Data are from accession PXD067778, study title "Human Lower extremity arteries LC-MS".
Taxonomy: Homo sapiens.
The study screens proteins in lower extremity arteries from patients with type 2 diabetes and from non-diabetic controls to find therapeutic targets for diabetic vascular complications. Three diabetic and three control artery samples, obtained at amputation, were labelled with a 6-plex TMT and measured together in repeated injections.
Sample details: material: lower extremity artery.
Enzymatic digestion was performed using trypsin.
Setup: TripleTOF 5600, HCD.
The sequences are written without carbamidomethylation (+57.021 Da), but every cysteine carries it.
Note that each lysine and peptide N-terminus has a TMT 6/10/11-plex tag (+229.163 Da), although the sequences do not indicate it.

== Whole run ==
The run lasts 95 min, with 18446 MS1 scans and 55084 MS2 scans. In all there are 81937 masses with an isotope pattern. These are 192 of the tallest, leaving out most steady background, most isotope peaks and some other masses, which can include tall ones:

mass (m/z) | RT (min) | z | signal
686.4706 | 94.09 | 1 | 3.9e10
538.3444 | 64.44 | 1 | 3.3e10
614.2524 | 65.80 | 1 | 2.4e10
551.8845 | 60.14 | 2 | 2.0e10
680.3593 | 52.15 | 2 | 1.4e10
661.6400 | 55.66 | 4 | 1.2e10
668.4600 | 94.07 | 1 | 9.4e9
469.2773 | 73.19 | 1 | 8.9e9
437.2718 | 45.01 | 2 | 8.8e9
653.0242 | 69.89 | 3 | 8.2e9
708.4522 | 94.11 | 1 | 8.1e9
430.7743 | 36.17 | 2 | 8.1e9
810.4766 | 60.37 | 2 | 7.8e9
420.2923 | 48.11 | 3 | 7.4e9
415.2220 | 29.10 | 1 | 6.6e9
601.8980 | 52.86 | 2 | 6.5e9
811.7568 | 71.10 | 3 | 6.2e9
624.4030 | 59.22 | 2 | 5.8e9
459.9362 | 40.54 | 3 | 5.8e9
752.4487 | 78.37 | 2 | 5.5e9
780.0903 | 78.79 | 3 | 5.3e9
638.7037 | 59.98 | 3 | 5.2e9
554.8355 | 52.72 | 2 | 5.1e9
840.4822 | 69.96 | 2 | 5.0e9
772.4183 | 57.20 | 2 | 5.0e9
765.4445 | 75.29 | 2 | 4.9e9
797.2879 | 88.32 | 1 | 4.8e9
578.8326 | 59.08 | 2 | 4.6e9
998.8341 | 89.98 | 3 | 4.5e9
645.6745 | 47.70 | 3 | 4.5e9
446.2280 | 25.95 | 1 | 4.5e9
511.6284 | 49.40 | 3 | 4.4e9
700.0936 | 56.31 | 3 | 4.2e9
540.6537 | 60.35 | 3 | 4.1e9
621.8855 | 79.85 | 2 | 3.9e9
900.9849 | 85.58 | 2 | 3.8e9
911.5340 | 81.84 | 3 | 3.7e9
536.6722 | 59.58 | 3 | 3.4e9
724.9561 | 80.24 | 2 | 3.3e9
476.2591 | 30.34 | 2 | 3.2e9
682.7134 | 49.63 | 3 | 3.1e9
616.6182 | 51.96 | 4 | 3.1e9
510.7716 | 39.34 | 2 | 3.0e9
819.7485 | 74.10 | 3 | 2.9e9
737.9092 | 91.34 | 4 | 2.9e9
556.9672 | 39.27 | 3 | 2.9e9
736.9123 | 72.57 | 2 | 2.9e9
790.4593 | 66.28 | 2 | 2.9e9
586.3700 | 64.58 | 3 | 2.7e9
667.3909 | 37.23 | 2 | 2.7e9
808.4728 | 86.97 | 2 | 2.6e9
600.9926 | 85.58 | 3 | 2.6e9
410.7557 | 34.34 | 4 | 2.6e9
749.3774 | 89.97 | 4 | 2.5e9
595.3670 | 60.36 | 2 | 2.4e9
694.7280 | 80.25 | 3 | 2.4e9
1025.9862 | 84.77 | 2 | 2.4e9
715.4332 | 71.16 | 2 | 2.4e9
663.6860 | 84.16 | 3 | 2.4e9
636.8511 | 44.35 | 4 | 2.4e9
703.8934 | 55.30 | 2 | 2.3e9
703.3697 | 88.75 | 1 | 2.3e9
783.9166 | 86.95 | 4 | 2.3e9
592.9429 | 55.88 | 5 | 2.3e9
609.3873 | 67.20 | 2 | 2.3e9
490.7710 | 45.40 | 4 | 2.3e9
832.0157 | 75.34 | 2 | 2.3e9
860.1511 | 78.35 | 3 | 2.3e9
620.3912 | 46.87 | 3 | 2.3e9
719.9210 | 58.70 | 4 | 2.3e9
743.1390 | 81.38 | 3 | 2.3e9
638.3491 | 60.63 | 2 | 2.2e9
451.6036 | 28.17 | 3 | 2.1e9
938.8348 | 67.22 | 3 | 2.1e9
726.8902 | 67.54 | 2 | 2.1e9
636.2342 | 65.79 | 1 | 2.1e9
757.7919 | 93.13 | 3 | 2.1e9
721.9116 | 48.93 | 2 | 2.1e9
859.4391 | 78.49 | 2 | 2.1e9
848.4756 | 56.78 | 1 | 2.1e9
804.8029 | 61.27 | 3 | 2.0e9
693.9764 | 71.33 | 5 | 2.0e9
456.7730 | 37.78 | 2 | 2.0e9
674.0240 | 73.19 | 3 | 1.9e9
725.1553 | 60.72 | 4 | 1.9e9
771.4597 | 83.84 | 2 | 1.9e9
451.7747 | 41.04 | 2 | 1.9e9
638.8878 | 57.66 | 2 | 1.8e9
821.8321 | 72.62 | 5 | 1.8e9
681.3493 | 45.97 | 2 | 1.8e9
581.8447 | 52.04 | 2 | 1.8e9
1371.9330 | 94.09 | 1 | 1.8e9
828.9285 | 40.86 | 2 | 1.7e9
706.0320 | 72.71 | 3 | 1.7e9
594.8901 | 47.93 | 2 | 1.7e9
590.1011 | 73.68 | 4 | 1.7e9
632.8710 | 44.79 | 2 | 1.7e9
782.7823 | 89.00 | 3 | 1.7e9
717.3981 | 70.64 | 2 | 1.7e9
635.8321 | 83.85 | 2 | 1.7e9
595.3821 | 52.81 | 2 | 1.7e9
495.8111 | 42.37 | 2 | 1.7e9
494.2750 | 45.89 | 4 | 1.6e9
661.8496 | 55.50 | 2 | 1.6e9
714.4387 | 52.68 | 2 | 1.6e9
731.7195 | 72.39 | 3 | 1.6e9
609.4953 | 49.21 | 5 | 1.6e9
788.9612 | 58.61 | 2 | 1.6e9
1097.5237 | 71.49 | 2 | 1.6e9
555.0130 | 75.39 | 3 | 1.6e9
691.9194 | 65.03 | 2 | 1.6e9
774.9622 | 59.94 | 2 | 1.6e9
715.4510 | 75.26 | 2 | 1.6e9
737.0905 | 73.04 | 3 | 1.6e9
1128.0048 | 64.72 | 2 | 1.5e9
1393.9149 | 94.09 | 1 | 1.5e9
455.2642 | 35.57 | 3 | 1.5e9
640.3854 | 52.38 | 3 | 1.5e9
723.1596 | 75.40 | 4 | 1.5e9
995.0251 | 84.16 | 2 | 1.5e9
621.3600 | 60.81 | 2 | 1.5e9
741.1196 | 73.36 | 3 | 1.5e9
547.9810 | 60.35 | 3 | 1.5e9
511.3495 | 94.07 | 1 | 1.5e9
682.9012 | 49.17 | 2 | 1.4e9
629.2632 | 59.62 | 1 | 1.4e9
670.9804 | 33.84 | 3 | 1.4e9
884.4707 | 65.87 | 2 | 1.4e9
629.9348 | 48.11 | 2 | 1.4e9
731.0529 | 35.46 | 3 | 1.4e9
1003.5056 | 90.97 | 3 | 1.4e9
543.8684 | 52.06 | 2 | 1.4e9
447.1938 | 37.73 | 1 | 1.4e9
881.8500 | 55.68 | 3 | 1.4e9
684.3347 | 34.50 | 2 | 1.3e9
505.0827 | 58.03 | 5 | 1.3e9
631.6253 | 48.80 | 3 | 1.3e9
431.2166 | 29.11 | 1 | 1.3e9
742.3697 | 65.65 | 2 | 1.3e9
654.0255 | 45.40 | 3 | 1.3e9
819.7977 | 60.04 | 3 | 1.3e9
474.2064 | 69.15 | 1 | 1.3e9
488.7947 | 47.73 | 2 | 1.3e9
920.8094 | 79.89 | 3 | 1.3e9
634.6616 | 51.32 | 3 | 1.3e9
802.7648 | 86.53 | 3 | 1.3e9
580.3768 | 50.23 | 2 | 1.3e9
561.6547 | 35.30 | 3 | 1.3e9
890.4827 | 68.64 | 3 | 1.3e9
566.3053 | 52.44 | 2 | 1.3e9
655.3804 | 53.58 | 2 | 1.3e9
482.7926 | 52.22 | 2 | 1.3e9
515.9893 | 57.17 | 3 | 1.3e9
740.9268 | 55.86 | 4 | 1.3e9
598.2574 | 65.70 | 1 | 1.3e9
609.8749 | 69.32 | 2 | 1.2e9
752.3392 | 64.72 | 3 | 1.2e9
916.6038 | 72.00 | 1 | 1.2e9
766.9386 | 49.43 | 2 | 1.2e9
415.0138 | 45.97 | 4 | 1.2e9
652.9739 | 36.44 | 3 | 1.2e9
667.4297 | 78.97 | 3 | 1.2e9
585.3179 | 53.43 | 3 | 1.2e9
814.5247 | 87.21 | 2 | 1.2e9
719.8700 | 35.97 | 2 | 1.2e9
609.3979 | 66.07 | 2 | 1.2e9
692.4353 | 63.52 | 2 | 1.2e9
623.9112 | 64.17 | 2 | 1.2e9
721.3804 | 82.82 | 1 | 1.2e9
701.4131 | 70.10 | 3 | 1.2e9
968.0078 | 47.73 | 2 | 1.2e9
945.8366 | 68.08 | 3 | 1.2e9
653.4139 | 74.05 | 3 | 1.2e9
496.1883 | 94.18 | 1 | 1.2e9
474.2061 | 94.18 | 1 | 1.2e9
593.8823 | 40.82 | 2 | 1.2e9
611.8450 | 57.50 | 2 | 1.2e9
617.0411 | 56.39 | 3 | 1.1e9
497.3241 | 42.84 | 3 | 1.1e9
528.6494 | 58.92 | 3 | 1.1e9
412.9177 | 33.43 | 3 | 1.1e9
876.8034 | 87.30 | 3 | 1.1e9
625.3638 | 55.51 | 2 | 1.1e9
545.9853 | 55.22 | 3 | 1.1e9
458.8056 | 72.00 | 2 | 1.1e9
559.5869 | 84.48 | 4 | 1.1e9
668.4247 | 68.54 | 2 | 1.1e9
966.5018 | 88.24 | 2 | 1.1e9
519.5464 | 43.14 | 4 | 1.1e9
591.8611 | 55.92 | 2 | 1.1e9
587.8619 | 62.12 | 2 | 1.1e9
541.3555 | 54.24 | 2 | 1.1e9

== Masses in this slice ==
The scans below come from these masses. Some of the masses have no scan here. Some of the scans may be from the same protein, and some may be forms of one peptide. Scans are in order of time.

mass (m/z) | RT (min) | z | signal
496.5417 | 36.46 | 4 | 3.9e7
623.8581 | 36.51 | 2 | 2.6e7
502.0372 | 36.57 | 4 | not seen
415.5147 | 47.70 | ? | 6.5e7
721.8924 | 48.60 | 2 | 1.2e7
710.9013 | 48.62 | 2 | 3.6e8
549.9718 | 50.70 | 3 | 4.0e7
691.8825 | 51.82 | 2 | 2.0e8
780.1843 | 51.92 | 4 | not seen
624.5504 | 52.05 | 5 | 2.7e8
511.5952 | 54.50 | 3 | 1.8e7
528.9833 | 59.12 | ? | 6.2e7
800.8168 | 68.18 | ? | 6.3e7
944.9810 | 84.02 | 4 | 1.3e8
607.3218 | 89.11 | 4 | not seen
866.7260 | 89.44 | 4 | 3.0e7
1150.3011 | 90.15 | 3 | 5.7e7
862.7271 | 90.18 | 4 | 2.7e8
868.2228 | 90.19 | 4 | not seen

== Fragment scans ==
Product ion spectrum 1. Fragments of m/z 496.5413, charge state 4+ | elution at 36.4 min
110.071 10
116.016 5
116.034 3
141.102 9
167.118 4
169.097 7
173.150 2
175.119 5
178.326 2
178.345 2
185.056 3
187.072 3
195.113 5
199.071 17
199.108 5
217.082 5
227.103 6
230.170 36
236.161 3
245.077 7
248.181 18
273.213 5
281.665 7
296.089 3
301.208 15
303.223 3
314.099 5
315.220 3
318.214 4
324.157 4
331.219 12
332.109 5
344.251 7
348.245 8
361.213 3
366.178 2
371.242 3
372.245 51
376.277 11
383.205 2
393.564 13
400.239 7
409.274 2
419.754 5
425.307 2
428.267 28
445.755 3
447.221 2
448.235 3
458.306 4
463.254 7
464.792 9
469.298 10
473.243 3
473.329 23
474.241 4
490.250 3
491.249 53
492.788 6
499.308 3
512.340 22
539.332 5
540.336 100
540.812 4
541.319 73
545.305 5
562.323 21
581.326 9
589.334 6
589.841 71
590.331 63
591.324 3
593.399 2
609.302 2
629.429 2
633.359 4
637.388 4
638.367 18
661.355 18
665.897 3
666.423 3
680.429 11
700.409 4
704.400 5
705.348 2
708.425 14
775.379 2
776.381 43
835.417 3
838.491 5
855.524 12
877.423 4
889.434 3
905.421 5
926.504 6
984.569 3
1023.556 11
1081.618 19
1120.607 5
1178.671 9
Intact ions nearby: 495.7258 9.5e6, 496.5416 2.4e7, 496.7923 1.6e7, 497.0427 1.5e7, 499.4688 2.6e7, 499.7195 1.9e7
Peak assignments: 376.28 -> y1 +K, 473.33 -> y2 +P, 629.43 -> y3 +R, 315.22 -> y3++, 855.52 -> y5 +PE, 428.27 -> y5++, 984.57 -> y6 +E, 492.79 -> y6++, 1081.62 -> y7 +P, 541.32 -> y7++, 361.21 -> y7+++, 1178.67 -> y8 +P, 589.84 -> y8++, 393.56 -> y8+++, 638.37 -> y9++ +P, 301.21 -> b1 +A, 372.25 -> b2 +A, 469.30 -> b3 +P, 540.34 -> b4 +A, 637.39 -> b5 +P, 708.43 -> b6 +A, 419.75 -> y5-NH3++, 581.33 -> y8-NH3++, 273.21 -> a1, 344.25 -> a2, 512.34 -> a4, 680.43 -> a6, 141.10 -> internal-AP-CO, 167.12 -> internal-PP-CO, 169.10 -> internal-AP, 195.11 -> internal-PP, 199.11 -> internal-PE-CO, 227.10 -> internal-PE, 324.16 -> internal-PPE, 383.21 -> internal-PER, 609.30 -> internal-PEPER, 230.17 -> tag ion
Possible identities:
1. AAPAPAPPPEPERPK (prob. 99%)
Source protein: Myosin light chain 3 (MYL3, P08590)

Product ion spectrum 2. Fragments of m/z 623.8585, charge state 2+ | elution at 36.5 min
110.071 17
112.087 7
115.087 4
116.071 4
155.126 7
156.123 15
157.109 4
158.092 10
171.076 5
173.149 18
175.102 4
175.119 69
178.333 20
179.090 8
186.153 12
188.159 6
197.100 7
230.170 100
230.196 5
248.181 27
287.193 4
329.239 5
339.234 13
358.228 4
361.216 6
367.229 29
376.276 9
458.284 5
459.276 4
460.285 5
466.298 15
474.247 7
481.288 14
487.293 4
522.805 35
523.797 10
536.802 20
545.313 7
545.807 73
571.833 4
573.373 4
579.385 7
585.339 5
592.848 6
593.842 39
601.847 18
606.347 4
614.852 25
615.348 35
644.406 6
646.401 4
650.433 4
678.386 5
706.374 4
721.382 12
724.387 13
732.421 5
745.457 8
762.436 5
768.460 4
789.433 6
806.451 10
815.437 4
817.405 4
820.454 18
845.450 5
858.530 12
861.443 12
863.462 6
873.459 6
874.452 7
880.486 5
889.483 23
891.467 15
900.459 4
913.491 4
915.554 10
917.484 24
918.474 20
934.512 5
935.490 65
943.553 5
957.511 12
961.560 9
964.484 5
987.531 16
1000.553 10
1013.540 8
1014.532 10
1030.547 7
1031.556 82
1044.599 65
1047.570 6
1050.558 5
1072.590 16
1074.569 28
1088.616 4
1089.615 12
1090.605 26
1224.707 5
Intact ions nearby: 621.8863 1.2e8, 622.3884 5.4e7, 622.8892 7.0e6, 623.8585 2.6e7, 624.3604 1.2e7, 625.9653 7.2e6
Peak assignments: 175.12 -> y1 +R, 880.49 -> y8, 367.23 -> b1 +H, 466.30 -> b2 +V, 579.39 -> b3 +L, 1072.59 -> b8, 536.80 -> b8++, 157.11 -> y1-H2O, 158.09 -> y1-NH3, 863.46 -> y8-NH3, 339.23 -> a1, 1044.60 -> a8, 614.85 -> prec-H2O++, 615.35 -> prec-NH3++, 110.07 -> imm H, 112.09 -> imm R-NH3, 230.17 -> tag ion
Possible identities:
1. HVLATLGER and a sodium ion in place of a proton (+21.982 Da), position not fixed by the fragments (prob. 90%)
Source protein: Myosin light chain 3 (MYL3, P08590)

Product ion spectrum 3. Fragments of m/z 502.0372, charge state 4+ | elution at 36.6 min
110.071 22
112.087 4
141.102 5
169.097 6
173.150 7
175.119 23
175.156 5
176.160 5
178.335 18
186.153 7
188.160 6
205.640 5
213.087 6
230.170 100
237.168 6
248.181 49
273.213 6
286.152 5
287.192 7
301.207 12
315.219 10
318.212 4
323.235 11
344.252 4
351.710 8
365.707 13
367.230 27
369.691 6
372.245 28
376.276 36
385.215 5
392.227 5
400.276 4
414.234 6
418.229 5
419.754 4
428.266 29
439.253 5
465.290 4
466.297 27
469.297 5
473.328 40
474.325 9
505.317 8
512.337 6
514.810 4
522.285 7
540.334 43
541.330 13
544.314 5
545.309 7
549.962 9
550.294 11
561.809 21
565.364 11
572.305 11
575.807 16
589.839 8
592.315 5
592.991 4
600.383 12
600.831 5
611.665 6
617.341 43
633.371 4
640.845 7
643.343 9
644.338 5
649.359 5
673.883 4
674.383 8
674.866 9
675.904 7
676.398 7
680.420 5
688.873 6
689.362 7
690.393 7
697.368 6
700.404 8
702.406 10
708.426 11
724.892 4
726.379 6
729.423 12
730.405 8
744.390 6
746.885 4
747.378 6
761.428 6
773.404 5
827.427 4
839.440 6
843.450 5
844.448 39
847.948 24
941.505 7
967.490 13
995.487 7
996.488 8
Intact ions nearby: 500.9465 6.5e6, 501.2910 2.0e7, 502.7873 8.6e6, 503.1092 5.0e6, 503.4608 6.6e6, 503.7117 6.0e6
Against scan 1, this peptide measures about 21.98 Da heavier. The peaks in common include scan 1's b2, b3, b4, b6, y1, y2, y3++ and y5++. Shifted by that mass, divided by the ion's charge: scan 1's y8++ to 600.83, y9++ to 649.36.
Peak assignments: 376.28 -> y1 +K, 473.33 -> y2 +P, 237.17 -> y2++, 315.22 -> y3++ +R, 428.27 -> y5++ +PE, 600.83 -> y8++ +PPE[+21.9819], 649.36 -> y9++ +P, 301.21 -> b1 +A, 372.25 -> b2 +A, 469.30 -> b3 +P, 540.33 -> b4 +A, 708.43 -> b6 +PA, 419.75 -> y5-NH3++, 592.32 -> y8-NH3++, 640.85 -> y9-NH3++, 724.89 -> y11-NH3++, 844.45 -> y14-NH3++, 273.21 -> a1, 344.25 -> a2, 512.34 -> a4, 112.09 -> imm R-NH3, 230.17 -> tag ion
Possible identities:
1. AAPAPAPPPEPERPK, carrying a sodium ion in place of a proton (+21.982 Da) at an undetermined site (prob. 90%)
Source protein: Myosin light chain 3 (MYL3, P08590)

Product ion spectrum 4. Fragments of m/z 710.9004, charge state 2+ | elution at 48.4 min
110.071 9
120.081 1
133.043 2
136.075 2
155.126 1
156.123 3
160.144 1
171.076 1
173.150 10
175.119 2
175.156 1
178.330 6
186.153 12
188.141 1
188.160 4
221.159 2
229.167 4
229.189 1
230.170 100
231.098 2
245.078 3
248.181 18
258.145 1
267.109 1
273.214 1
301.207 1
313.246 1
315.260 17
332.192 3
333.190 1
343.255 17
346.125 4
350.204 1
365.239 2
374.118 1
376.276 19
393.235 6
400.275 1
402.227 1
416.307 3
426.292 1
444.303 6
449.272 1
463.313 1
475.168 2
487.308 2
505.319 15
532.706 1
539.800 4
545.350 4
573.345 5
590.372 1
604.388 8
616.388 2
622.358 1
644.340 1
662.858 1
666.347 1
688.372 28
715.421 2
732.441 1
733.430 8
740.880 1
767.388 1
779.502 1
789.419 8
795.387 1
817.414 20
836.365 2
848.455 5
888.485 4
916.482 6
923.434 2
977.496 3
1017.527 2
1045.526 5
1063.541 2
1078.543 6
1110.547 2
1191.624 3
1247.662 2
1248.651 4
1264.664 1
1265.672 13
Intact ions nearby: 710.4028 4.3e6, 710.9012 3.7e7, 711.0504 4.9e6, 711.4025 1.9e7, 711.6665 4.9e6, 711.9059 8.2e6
Peak assignments: 376.28 -> y1 +K, 505.32 -> y2 +E, 604.39 -> y3 +V, 733.43 -> y4 +E, 848.46 -> y5 +D, 977.50 -> y6 +E, 1078.54 -> y7 +T, 343.26 -> b1 +L, 444.30 -> b2 +T, 573.35 -> b3 +E, 688.37 -> b4 +D, 817.41 -> b5 +E, 916.48 -> b6 +V, 1045.53 -> b7 +E, 487.31 -> y2-H2O, 715.42 -> y4-H2O, 426.29 -> b2-H2O, 315.26 -> a1, 416.31 -> a2, 545.35 -> a3, 789.42 -> a5, 888.49 -> a6, 1017.53 -> a7, 346.13 -> internal-TED, 374.12 -> internal-EDE, 475.17 -> internal-TEDE, 230.17 -> tag ion
Possible identities:
1. LTEDEVEK (prob. 99%)
Source protein: Myosin light chain 3 (MYL3, P08590)

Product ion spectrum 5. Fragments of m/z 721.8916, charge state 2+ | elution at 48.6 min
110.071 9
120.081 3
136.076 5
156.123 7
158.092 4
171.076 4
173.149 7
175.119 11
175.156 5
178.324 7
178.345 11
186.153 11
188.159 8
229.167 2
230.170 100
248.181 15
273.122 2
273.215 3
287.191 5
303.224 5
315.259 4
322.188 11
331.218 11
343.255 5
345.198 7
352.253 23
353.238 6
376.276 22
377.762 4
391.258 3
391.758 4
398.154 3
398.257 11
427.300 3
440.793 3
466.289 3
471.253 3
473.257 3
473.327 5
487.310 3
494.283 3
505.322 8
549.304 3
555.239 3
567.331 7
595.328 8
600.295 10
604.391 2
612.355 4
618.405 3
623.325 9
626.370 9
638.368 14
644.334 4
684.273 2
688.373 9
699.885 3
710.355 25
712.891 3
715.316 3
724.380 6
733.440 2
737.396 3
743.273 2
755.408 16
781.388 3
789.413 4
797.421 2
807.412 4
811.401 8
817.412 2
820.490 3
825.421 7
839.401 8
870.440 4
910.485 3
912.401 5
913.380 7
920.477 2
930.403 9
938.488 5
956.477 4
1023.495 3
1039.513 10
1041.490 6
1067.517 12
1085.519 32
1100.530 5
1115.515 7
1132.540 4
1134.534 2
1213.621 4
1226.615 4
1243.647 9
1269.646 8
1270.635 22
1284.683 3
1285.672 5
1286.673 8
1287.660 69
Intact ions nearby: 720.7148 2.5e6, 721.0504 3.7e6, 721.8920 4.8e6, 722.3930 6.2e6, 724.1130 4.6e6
Peak assignments: 376.28 -> y1 +K, 505.32 -> y2 +E, 604.39 -> y3 +V, 733.44 -> y4 +E, 870.44 -> y5 +D[+21.9819], 1100.53 -> y7 +TE, 343.26 -> b1 +L, 710.36 -> b4 +TED[+21.9819], 839.40 -> b5 +E, 1067.52 -> b7 +VE, 487.31 -> y2-H2O, 315.26 -> a1, 811.40 -> a5, 1039.51 -> a7, 712.89 -> prec-H2O++, 230.17 -> tag ion
Possible identities:
1. LTEDEVEK plus a sodium ion in place of a proton (+21.982 Da), site not determined (prob. 40%)
Source protein: Myosin light chain 3 (MYL3, P08590), if the peptide is right

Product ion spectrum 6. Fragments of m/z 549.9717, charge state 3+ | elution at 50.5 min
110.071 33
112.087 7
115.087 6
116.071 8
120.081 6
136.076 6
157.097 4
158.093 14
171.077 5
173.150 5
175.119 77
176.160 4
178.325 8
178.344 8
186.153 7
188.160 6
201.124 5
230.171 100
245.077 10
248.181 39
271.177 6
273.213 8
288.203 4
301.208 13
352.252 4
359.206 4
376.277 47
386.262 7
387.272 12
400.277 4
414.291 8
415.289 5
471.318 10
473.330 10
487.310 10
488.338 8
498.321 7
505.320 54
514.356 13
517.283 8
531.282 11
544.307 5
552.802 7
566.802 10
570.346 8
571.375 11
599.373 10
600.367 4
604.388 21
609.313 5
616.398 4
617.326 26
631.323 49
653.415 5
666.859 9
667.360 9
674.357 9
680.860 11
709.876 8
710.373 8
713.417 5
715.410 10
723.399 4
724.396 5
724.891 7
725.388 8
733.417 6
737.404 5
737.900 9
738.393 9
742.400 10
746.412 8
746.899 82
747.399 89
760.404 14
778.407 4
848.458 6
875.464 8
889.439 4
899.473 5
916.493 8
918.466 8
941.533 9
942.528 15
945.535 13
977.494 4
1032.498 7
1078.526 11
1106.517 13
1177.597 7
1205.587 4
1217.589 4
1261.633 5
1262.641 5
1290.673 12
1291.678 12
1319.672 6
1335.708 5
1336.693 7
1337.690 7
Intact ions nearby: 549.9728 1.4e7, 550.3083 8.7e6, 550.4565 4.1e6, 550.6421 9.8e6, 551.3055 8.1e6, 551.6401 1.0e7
Peak assignments: 175.12 -> y1 +R, 288.20 -> y2 +L, 387.27 -> y3 +V, 1177.60 -> y10, 674.36 -> y12++ +LG, 301.21 -> b1 +A, 414.29 -> b2 +L, 471.32 -> b3 +G, 599.37 -> b4 +Q, 713.42 -> b5 +N, 1261.63 -> b10, 158.09 -> y1-NH3, 271.18 -> y2-NH3, 918.47 -> y8-NH3, 1032.50 -> y9-NH3, 1217.59 -> y11-NH3, 273.21 -> a1, 571.38 -> a4, 112.09 -> imm R-NH3, 230.17 -> tag ion, 1262.64 -> b10 M+1
Possible identities:
1. ALGQNPTQAEVLR plus a sodium ion in place of a proton (+21.982 Da), site not determined (prob. 90%)
Source protein: Myosin light chain 3 (MYL3, P08590)

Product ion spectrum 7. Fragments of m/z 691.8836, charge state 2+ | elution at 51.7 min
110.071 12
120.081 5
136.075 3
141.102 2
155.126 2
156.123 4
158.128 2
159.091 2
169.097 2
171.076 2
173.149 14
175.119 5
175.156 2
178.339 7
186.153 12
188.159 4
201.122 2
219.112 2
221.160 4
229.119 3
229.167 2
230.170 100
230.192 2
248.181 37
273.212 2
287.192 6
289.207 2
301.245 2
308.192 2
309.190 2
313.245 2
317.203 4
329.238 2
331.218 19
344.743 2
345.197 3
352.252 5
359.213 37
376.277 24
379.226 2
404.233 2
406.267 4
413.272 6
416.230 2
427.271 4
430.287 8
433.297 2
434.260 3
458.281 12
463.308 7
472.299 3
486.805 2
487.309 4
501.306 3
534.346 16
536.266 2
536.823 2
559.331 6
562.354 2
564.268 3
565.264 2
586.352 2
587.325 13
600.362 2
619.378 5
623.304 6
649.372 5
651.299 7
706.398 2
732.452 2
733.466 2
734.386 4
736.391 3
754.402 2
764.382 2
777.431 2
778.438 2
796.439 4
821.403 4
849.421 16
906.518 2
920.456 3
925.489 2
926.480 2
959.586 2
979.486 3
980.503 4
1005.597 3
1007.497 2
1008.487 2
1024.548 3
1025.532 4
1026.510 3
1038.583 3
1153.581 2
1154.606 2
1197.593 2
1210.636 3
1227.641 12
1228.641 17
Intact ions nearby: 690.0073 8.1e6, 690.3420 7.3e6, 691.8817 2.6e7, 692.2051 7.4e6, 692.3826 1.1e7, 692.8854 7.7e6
Peak assignments: 376.28 -> y1 +K, 463.31 -> y2 +S, 534.35 -> y3 +A, 649.37 -> y4 +D, 796.44 -> y5 +F, 925.49 -> y6 +E, 1024.55 -> y7 +V, 359.21 -> b1 +E, 458.28 -> b2 +V, 587.33 -> b3 +E, 734.39 -> b4 +F, 849.42 -> b5 +D, 920.46 -> b6 +A, 1007.50 -> b7 +S, 331.22 -> a1, 430.29 -> a2, 559.33 -> a3, 706.40 -> a4, 120.08 -> imm F, 230.17 -> tag ion
Possible identities:
1. EVEFDASK (prob. 99%)
Source protein: Myosin light chain 3 (MYL3, P08590)
Probable co-eluting peptide: SSCSIGWK (2+), giving 404.23 -> b2, 562.35 -> y2, 564.27 -> b3, 619.38 -> y3, 651.30 -> b4, 764.38 -> b5, 821.40 -> b6

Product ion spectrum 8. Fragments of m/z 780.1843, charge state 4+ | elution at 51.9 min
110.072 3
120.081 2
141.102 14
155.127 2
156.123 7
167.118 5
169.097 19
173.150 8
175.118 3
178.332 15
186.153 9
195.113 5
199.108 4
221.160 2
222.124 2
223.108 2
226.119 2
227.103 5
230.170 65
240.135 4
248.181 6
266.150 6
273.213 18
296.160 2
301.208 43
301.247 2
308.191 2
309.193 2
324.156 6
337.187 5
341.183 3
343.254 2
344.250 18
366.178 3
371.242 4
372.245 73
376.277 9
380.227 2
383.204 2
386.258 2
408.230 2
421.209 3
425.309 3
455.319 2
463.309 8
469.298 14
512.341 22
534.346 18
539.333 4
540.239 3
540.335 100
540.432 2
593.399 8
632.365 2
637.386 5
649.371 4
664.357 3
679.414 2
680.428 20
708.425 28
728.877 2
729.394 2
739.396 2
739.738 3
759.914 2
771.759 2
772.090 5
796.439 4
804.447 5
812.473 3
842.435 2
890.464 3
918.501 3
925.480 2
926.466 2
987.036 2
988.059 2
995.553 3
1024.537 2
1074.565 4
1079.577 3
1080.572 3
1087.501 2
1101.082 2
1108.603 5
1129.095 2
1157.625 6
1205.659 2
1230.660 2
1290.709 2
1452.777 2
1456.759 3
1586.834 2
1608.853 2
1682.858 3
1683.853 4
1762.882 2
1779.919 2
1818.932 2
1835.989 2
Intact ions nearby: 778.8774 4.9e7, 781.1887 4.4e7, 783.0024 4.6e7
Relative to scan 1, the neutral mass is about 1134.57 Da heavier. The peaks in common include scan 1's b1, b2, b3, b4, b5, b6 and y1. Shifted by that mass, divided by the ion's charge: that scan's y5++ to 995.55 (y13++ here), y7++ to 1108.60 (y15++ here), y7+++ to 739.40 (y15+++ here), y8+++ to 771.76 (y16+++ here), y9++ to 1205.66 (y17++ here).
Peak assignments: 376.28 -> y1 +K, 463.31 -> y2 +S, 534.35 -> y3 +A, 649.37 -> y4 +D, 796.44 -> y5 +F, 925.48 -> y6 +E, 995.55 -> y13++, 1108.60 -> y15++ +PE, 739.40 -> y15+++, 771.76 -> y16+++ +P, 1205.66 -> y17++ +P, 301.21 -> b1 +A, 372.25 -> b2 +A, 469.30 -> b3 +P, 540.34 -> b4 +A, 637.39 -> b5 +P, 708.43 -> b6 +A, 804.45 -> b14++, 987.04 -> y13-NH3++, 273.21 -> a1, 344.25 -> a2, 512.34 -> a4, 680.43 -> a6, 141.10 -> internal-AP-CO, 167.12 -> internal-PP-CO, 169.10 -> internal-AP, 195.11 -> internal-PP, 199.11 -> internal-PE-CO, 227.10 -> internal-PE, 240.14 -> internal-APA, 266.15 -> internal-PAP, 324.16 -> internal-PPE, 337.19 -> internal-APAP, 383.20 -> internal-PER, 421.21 -> internal-PPPE, 455.32 -> internal-PK, 812.47 -> internal-PKEVE, 120.08 -> imm F, 230.17 -> tag ion, 772.09 -> y16+++ M+1
Possible identities:
1. AAPAPAPPPEPERPKEVEFDASK (prob. 99%)
Source protein: Myosin light chain 3 (MYL3, P08590)

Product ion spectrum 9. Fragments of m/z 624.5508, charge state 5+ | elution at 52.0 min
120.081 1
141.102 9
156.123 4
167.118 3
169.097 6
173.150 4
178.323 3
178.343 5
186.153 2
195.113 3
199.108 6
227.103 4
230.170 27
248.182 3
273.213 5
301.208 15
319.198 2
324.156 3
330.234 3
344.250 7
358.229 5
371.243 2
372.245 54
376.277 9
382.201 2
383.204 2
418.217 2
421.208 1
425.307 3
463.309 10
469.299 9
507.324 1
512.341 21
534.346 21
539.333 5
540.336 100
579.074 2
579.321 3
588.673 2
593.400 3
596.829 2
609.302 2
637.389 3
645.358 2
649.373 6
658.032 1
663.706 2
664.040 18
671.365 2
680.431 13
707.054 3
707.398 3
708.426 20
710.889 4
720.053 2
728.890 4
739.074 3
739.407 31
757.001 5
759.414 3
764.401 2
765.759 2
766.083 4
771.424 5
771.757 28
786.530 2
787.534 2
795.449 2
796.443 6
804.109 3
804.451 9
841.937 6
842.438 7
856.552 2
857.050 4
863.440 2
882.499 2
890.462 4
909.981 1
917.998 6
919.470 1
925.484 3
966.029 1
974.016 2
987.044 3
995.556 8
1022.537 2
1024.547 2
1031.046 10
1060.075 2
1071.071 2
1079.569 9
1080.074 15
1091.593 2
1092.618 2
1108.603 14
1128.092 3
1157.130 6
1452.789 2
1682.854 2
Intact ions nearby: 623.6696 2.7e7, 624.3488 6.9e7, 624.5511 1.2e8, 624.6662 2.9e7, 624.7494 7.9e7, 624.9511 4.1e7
Peak assignments: 376.28 -> y1 +K, 463.31 -> y2 +S, 534.35 -> y3 +A, 649.37 -> y4 +D, 796.44 -> y5 +F, 925.48 -> y6 +E, 1024.55 -> y7 +V, 588.67 -> y11+++, 995.56 -> y13++ +PE, 664.04 -> y13+++, 1060.08 -> y14++ +E, 707.05 -> y14+++, 1108.60 -> y15++ +P, 739.41 -> y15+++, 1157.13 -> y16++ +P, 771.76 -> y16+++, 804.11 -> y17+++ +P, 301.21 -> b1 +A, 372.25 -> b2 +A, 469.30 -> b3 +P, 540.34 -> b4 +A, 637.39 -> b5 +P, 708.43 -> b6 +A, 987.04 -> y13-NH3++, 273.21 -> a1, 344.25 -> a2, 512.34 -> a4, 680.43 -> a6, 141.10 -> internal-AP-CO, 167.12 -> internal-PP-CO, 169.10 -> internal-AP, 195.11 -> internal-PP, 199.11 -> internal-PE-CO, 227.10 -> internal-PE, 324.16 -> internal-PPE, 383.20 -> internal-PER, 421.21 -> internal-PPPE, 609.30 -> internal-PEPER, 120.08 -> imm F, 230.17 -> tag ion
Possible identities:
1. AAPAPAPPPEPERPKEVEFDASK via the M+1 peak (prob. 99%)
Source protein: Myosin light chain 3 (MYL3, P08590)

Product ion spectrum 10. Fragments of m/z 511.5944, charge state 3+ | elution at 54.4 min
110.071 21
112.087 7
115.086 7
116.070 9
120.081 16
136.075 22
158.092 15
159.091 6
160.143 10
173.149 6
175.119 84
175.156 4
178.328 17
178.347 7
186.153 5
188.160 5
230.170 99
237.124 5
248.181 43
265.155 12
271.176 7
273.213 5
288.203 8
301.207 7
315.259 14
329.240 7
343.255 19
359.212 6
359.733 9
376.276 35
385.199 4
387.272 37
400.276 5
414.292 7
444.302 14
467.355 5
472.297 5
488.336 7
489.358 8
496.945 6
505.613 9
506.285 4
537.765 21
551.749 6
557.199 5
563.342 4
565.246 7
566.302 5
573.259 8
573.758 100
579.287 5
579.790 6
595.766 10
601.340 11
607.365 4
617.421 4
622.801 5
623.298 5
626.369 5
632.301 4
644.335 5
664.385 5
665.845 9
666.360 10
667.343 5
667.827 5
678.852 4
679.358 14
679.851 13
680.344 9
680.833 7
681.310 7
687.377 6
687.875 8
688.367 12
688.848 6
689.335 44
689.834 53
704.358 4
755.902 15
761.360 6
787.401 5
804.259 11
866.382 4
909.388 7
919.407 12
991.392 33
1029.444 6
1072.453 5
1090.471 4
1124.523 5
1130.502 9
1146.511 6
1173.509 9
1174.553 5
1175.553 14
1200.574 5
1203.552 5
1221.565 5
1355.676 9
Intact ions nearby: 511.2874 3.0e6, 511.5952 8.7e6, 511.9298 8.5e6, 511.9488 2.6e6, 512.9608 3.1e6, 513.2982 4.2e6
Peak assignments: 175.12 -> y1 +R, 288.20 -> y2 +L, 387.27 -> y3 +V, 595.77 -> y10++, 343.26 -> b1 +I, 444.30 -> b2 +T, 607.37 -> b3 +Y, 664.39 -> b4 +G, 1146.51 -> b8, 158.09 -> y1-NH3, 271.18 -> y2-NH3, 909.39 -> y8-NH3, 1072.45 -> y9-NH3, 1173.51 -> y10-NH3, 315.26 -> a1, 112.09 -> imm R-NH3, 136.08 -> imm Y, 230.17 -> tag ion
Possible identities:
1. ITYGQCGDVLR with a sodium ion in place of a proton (+21.982 Da); the site is not settled (prob. 90%)
Source protein: Myosin light chain 3 (MYL3, P08590) (or a close relative)

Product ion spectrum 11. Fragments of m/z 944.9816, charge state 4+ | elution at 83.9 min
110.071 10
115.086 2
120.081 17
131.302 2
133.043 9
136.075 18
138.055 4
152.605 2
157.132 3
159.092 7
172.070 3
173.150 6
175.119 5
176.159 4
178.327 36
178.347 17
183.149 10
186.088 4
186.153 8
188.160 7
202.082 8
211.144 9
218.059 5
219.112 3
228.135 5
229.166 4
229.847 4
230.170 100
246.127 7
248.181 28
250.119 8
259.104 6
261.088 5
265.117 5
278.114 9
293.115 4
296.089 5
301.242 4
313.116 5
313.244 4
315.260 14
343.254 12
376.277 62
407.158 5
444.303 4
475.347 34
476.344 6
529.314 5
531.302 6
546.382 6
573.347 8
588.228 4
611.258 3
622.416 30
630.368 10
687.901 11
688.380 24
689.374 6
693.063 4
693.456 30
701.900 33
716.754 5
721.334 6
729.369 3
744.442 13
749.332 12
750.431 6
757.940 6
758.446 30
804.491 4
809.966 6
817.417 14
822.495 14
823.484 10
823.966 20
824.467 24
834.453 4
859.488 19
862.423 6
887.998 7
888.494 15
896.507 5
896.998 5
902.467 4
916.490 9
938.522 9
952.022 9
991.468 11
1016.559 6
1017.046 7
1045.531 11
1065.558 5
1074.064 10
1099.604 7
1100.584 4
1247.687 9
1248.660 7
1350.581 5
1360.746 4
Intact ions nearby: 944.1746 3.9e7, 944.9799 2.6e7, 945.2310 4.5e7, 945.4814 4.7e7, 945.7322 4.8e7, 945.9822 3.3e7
Compared with scan 4, the neutral mass is about 2356.11 Da heavier. The peaks in common include that scan's b1, b2, b3, b4, b5, b6, b7 and y1.
Peak assignments: 376.28 -> y1 +K, 475.35 -> y2 +V, 622.42 -> y3 +F, 693.46 -> y4 +A, 822.50 -> y5 +E, 1099.60 -> y7 +NY, 343.25 -> b1 +L, 444.30 -> b2 +T, 573.35 -> b3 +E, 688.38 -> b4 +D, 817.42 -> b5 +E, 916.49 -> b6 +V, 1045.53 -> b7 +E, 701.90 -> b8++ +K, 758.45 -> b9++ +L, 823.97 -> b10++ +M, 859.49 -> b11++ +A, 888.00 -> b12++ +G, 952.02 -> b13++ +Q, 1016.56 -> b14++ +E, 1074.06 -> b15++ +D, 804.49 -> y5-H2O, 1065.56 -> b15-NH3++, 315.26 -> a1, 888.49 -> a6, 186.09 -> internal-GQ, 202.08 -> internal-SN, 218.06 -> internal-GC, 219.11 -> internal-AF, 228.14 -> internal-IN, 250.12 -> internal-NY-CO, 259.10 -> internal-SNG, 278.11 -> internal-NY, 293.12 -> internal-YE, 407.16 -> internal-NYE, 120.08 -> imm F, 133.04 -> imm C(cam), 136.08 -> imm Y, 230.17 -> tag ion, 824.47 -> b10++ M+1
Possible identities:
1. LTEDEVEKLMAGQEDSNGCINYEAFVK (prob. 99%)
Source protein: Myosin light chain 3 (MYL3, P08590)

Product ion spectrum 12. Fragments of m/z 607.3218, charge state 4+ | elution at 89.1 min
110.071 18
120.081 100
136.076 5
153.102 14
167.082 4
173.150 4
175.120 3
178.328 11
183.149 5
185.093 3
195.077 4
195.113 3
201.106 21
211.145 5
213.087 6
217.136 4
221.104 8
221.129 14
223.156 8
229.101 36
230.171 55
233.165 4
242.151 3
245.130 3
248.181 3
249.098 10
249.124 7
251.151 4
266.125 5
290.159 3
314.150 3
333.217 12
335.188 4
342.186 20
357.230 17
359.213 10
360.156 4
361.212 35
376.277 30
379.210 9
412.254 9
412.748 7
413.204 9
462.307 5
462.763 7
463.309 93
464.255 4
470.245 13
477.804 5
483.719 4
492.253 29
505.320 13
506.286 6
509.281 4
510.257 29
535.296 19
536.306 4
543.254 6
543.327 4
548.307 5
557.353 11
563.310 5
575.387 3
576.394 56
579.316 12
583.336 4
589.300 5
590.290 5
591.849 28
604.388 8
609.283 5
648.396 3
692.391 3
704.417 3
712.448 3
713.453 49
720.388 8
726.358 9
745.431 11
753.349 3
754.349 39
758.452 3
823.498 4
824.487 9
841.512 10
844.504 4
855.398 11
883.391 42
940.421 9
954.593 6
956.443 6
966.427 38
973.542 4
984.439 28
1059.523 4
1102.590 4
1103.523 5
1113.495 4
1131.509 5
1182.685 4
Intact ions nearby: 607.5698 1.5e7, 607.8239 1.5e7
Peak assignments: 376.28 -> y1 +K, 463.31 -> y2 +S, 576.39 -> y3 +I, 713.45 -> y4 +H, 357.23 -> y4++, 841.51 -> y5 +Q, 954.59 -> y6 +L, 477.80 -> y6++, 543.33 -> y7++ +M, 1182.69 -> y8 +P, 591.85 -> y8++, 648.40 -> y9++ +L, 361.21 -> b1 +M, 492.25 -> b2 +M, 754.35 -> b4 +DF, 883.39 -> b5 +E, 984.44 -> b6 +T, 1131.51 -> b7 +F, 223.16 -> y2-H2O++, 823.50 -> y5-H2O, 824.49 -> y5-NH3, 412.25 -> y5-H2O++, 412.75 -> y5-NH3++, 583.34 -> y8-NH3++, 966.43 -> b6-H2O, 1113.50 -> b7-H2O, 333.22 -> a1, 464.26 -> a2, 726.36 -> a4, 855.40 -> a5, 956.44 -> a6, 183.15 -> internal-LP-CO, 201.11 -> internal-PM-CO, 211.15 -> internal-LP, 217.14 -> internal-ML-CO, 221.13 -> internal-TF-CO, 229.10 -> internal-PM, 242.15 -> internal-LQ, 245.13 -> internal-ML, 249.12 -> internal-TF, 251.15 -> internal-HI, 266.13 -> internal-QH, 342.19 -> internal-LPM, 379.21 -> internal-LQH, 470.25 -> internal-PMLQ, 720.39 -> internal-PMLQHI, 110.07 -> imm H, 120.08 -> imm F, 230.17 -> tag ion
Possible identities:
1. MMDFETFLPMLQHISK (prob. 99%)
Source protein: Myosin light chain 3 (MYL3, P08590)

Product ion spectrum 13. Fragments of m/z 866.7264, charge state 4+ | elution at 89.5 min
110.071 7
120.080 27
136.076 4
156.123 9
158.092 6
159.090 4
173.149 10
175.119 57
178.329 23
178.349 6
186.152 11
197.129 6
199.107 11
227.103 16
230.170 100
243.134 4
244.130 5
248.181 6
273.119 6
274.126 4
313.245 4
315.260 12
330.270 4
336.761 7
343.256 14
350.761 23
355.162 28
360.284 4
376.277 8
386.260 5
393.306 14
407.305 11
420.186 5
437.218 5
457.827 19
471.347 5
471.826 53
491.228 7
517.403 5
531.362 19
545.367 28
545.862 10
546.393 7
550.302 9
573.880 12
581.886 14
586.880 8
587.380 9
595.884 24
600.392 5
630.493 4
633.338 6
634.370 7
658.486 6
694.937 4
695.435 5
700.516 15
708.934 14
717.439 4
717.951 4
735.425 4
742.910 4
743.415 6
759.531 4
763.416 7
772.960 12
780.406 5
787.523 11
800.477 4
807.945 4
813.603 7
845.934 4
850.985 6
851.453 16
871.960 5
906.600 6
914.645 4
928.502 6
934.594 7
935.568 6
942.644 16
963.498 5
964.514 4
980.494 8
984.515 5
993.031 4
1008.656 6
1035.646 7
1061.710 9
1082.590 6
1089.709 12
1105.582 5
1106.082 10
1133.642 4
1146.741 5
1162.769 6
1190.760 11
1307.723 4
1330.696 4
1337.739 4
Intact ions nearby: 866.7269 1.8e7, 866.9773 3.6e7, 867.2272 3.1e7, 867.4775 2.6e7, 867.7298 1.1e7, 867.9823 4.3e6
Peak assignments: 175.12 -> y1 +R, 437.22 -> y3 +FD, 550.30 -> y4 +L, 343.26 -> b1 +I, 700.52 -> b2 +K, 350.76 -> b2++, 813.60 -> b3 +I, 407.31 -> b3++, 942.64 -> b4 +E, 471.83 -> b4++, 1089.71 -> b5 +F, 545.37 -> b5++, 1190.76 -> b6 +T, 595.88 -> b6++, 708.93 -> b8++ +PE, 772.96 -> b9++ +Q, 158.09 -> y1-NH3, 273.12 -> y2-NH3, 420.19 -> y3-NH3, 633.34 -> y5-CH4SO, 780.41 -> y6-CH4SO, 980.49 -> y8-CH4SO, 586.88 -> b6-H2O++, 315.26 -> a1, 914.65 -> a4, 1061.71 -> a5, 1162.77 -> a6, 355.16 -> internal-PEQ, 600.39 -> internal-KIE, 120.08 -> imm F, 230.17 -> tag ion, 587.38 -> b6-H2O++ M+1
Possible identities:
1. IKIEFTPEQIEEFKEAFM[+15.9949]LFDR (prob. 99%)
Source protein: Myosin light chain 3 (MYL3, P08590)

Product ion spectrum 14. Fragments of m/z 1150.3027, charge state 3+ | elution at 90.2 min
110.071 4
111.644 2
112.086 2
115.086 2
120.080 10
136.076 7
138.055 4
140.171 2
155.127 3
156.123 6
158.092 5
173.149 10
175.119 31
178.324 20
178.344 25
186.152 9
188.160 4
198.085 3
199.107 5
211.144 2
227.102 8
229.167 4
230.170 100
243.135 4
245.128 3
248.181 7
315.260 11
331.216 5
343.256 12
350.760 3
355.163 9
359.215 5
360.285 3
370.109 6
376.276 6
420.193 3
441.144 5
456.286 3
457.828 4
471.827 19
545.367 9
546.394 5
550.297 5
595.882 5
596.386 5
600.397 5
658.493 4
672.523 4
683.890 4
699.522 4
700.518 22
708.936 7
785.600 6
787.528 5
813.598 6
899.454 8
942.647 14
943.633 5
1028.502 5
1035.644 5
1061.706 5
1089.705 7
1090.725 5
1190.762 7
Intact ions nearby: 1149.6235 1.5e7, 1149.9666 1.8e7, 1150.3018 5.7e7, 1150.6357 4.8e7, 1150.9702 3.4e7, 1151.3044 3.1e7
Peak assignments: 175.12 -> y1 +R, 550.30 -> y4 +LFD, 899.45 -> y7 +AFM, 1028.50 -> y8 +E, 343.26 -> b1 +I, 700.52 -> b2 +K, 350.76 -> b2++, 813.60 -> b3 +I, 942.65 -> b4 +E, 471.83 -> b4++, 1089.71 -> b5 +F, 545.37 -> b5++, 1190.76 -> b6 +T, 595.88 -> b6++, 708.94 -> b8++ +PE, 158.09 -> y1-NH3, 420.19 -> y3-NH3, 315.26 -> a1, 672.52 -> a2, 785.60 -> a3, 355.16 -> internal-PEQ, 600.40 -> internal-KIE, 112.09 -> imm R-NH3, 120.08 -> imm F, 230.17 -> tag ion, 596.39 -> b6++ M+1
Possible identities:
1. IKIEFTPEQIEEFKEAFMLFDR via the M+1 peak (prob. 99%)
Source protein: Myosin light chain 3 (MYL3, P08590)

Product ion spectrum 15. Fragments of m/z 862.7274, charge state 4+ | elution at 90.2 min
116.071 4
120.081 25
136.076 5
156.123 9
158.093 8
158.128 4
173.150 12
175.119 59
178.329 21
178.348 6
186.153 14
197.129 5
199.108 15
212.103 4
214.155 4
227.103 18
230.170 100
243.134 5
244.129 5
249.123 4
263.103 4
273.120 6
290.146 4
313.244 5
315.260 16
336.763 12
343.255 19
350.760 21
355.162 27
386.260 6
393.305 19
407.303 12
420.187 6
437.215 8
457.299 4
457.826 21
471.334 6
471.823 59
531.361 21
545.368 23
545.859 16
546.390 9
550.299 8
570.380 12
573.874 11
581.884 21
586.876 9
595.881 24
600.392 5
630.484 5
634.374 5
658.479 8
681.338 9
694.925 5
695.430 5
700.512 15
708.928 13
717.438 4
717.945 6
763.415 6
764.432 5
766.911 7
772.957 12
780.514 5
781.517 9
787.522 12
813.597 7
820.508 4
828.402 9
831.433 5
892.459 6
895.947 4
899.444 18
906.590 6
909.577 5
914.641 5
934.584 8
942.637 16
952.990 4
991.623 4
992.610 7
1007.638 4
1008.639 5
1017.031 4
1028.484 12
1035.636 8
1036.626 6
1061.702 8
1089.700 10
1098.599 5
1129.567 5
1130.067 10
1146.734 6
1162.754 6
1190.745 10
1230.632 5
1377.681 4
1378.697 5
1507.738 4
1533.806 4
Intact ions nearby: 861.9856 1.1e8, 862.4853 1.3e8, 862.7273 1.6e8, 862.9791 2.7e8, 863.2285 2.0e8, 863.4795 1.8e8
Compared with scan 13, the neutral mass is about 16.00 Da lighter. Shared peaks include that scan's b5, b6, b6++, b8++, b9++, y1, y3 and y4.
Peak assignments: 175.12 -> y1 +R, 290.15 -> y2 +D, 437.22 -> y3 +F, 550.30 -> y4 +L, 681.34 -> y5 +M, 828.40 -> y6 +F, 899.44 -> y7 +A, 1028.48 -> y8 +E, 766.91 -> y10++ +FK, 831.43 -> y11++ +E, 895.95 -> y12++ +E, 1129.57 -> y16++, 343.26 -> b1 +I, 700.51 -> b2 +K, 350.76 -> b2++, 813.60 -> b3 +I, 407.30 -> b3++, 942.64 -> b4 +E, 471.82 -> b4++, 1089.70 -> b5 +F, 1190.75 -> b6 +T, 595.88 -> b6++, 708.93 -> b8++ +PE, 772.96 -> b9++ +Q, 158.09 -> y1-NH3, 273.12 -> y2-NH3, 420.19 -> y3-NH3, 586.88 -> b6-H2O++, 315.26 -> a1, 914.64 -> a4, 1162.75 -> a6, 199.11 -> internal-TP, 227.10 -> internal-PE, 243.13 -> internal-IE, 249.12 -> internal-FT, 263.10 -> internal-FD, 355.16 -> internal-PEQ, 600.39 -> internal-KIE, 634.37 -> internal-EFK, 763.42 -> internal-EEFK, 120.08 -> imm F, 230.17 -> tag ion, 1130.07 -> y16++ M+1
Possible identities:
1. IKIEFTPEQIEEFKEAFMLFDR (prob. 99%)
Source protein: Myosin light chain 3 (MYL3, P08590)

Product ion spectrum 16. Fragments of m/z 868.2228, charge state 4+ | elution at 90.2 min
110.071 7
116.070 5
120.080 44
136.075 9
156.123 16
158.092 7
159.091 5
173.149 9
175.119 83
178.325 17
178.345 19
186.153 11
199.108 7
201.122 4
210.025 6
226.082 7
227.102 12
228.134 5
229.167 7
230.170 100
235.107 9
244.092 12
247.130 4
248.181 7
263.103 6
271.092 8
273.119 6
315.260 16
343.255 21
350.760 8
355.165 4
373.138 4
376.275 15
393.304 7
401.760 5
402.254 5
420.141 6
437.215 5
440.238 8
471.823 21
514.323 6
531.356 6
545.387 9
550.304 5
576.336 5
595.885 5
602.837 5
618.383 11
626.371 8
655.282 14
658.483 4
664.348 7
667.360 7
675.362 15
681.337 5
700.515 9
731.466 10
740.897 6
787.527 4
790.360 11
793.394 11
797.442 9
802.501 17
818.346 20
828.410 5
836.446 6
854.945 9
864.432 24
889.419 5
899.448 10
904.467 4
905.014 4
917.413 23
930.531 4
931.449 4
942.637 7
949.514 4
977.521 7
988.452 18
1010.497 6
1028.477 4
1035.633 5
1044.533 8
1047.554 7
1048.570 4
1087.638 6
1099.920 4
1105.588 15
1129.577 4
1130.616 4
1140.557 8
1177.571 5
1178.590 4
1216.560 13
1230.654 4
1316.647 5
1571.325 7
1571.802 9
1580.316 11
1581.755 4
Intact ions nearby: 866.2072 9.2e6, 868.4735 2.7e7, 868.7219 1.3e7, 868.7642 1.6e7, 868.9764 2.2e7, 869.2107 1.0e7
Relative to scan 15, the neutral mass is about 21.98 Da heavier. Shared peaks include that scan's b6++, y1, y3, y4, y5, y6, y7 and y8. Shifted by that mass, divided by the ion's charge: that scan's y16++ to 1140.56.
Peak assignments: 175.12 -> y1 +R, 437.22 -> y3 +FD, 550.30 -> y4 +L, 681.34 -> y5 +M, 828.41 -> y6 +F, 899.45 -> y7 +A, 1028.48 -> y8 +E, 1140.56 -> y16++, 343.26 -> b1 +I, 700.52 -> b2 +K, 350.76 -> b2++, 942.64 -> b4 +IE, 471.82 -> b4++, 595.89 -> b6++ +FT, 905.01 -> b11++, 930.53 -> b17+++, 158.09 -> y1-NH3, 273.12 -> y2-NH3, 315.26 -> a1, 120.08 -> imm F, 230.17 -> tag ion
Possible identities:
1. IKIEFTPEQIEEFKEAFMLFDR with a sodium ion in place of a proton (+21.982 Da); the site is not settled (prob. 90%)
Source protein: Myosin light chain 3 (MYL3, P08590)

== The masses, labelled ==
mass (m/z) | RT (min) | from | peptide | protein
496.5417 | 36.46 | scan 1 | AAPAPAPPPEPERPK | MYL3
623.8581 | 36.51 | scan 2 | HVLATLGER + a sodium ion in place of a proton (+21.982 Da) (site open) | MYL3
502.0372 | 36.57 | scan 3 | AAPAPAPPPEPERPK, carrying a sodium ion in place of a proton (+21.982 Da) at an undetermined site | MYL3
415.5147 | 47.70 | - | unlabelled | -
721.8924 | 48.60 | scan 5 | LTEDEVEK, carrying a sodium ion in place of a proton (+21.982 Da) at an undetermined site (only a guess) | MYL3, if the peptide is right
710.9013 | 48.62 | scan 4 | LTEDEVEK | MYL3
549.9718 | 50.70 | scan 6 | ALGQNPTQAEVLR with a sodium ion in place of a proton (+21.982 Da) (unlocalised) | MYL3
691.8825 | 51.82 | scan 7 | EVEFDASK | MYL3
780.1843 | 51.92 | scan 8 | AAPAPAPPPEPERPKEVEFDASK | MYL3
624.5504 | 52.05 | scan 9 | AAPAPAPPPEPERPKEVEFDASK via the M+1 peak | MYL3
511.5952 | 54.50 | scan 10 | ITYGQCGDVLR plus a sodium ion in place of a proton (+21.982 Da), site not determined | MYL3 (or a close relative)
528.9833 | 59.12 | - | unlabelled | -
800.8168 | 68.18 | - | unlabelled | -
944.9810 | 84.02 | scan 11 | LTEDEVEKLMAGQEDSNGCINYEAFVK | MYL3
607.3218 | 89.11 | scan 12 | MMDFETFLPMLQHISK | MYL3
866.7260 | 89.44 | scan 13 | IKIEFTPEQIEEFKEAFM[+15.9949]LFDR | MYL3
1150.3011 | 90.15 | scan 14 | IKIEFTPEQIEEFKEAFMLFDR via the M+1 peak | MYL3
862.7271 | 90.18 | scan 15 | IKIEFTPEQIEEFKEAFMLFDR | MYL3
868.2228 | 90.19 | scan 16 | IKIEFTPEQIEEFKEAFMLFDR + a sodium ion in place of a proton (+21.982 Da) (site open) | MYL3

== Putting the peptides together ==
- Scans 1, 2, 3, 4, 6, 7, 8, 9, 10, 11, 12, 13, 14, 15 and 16: 10 peptides of Myosin light chain 3 (MYL3, P08590). These scans cover residues 19-63, 71-94, 108-123 and 155-190 of its 195 residues. 1 of the peptides could also come from a close relative. Scan 5 may belong here too.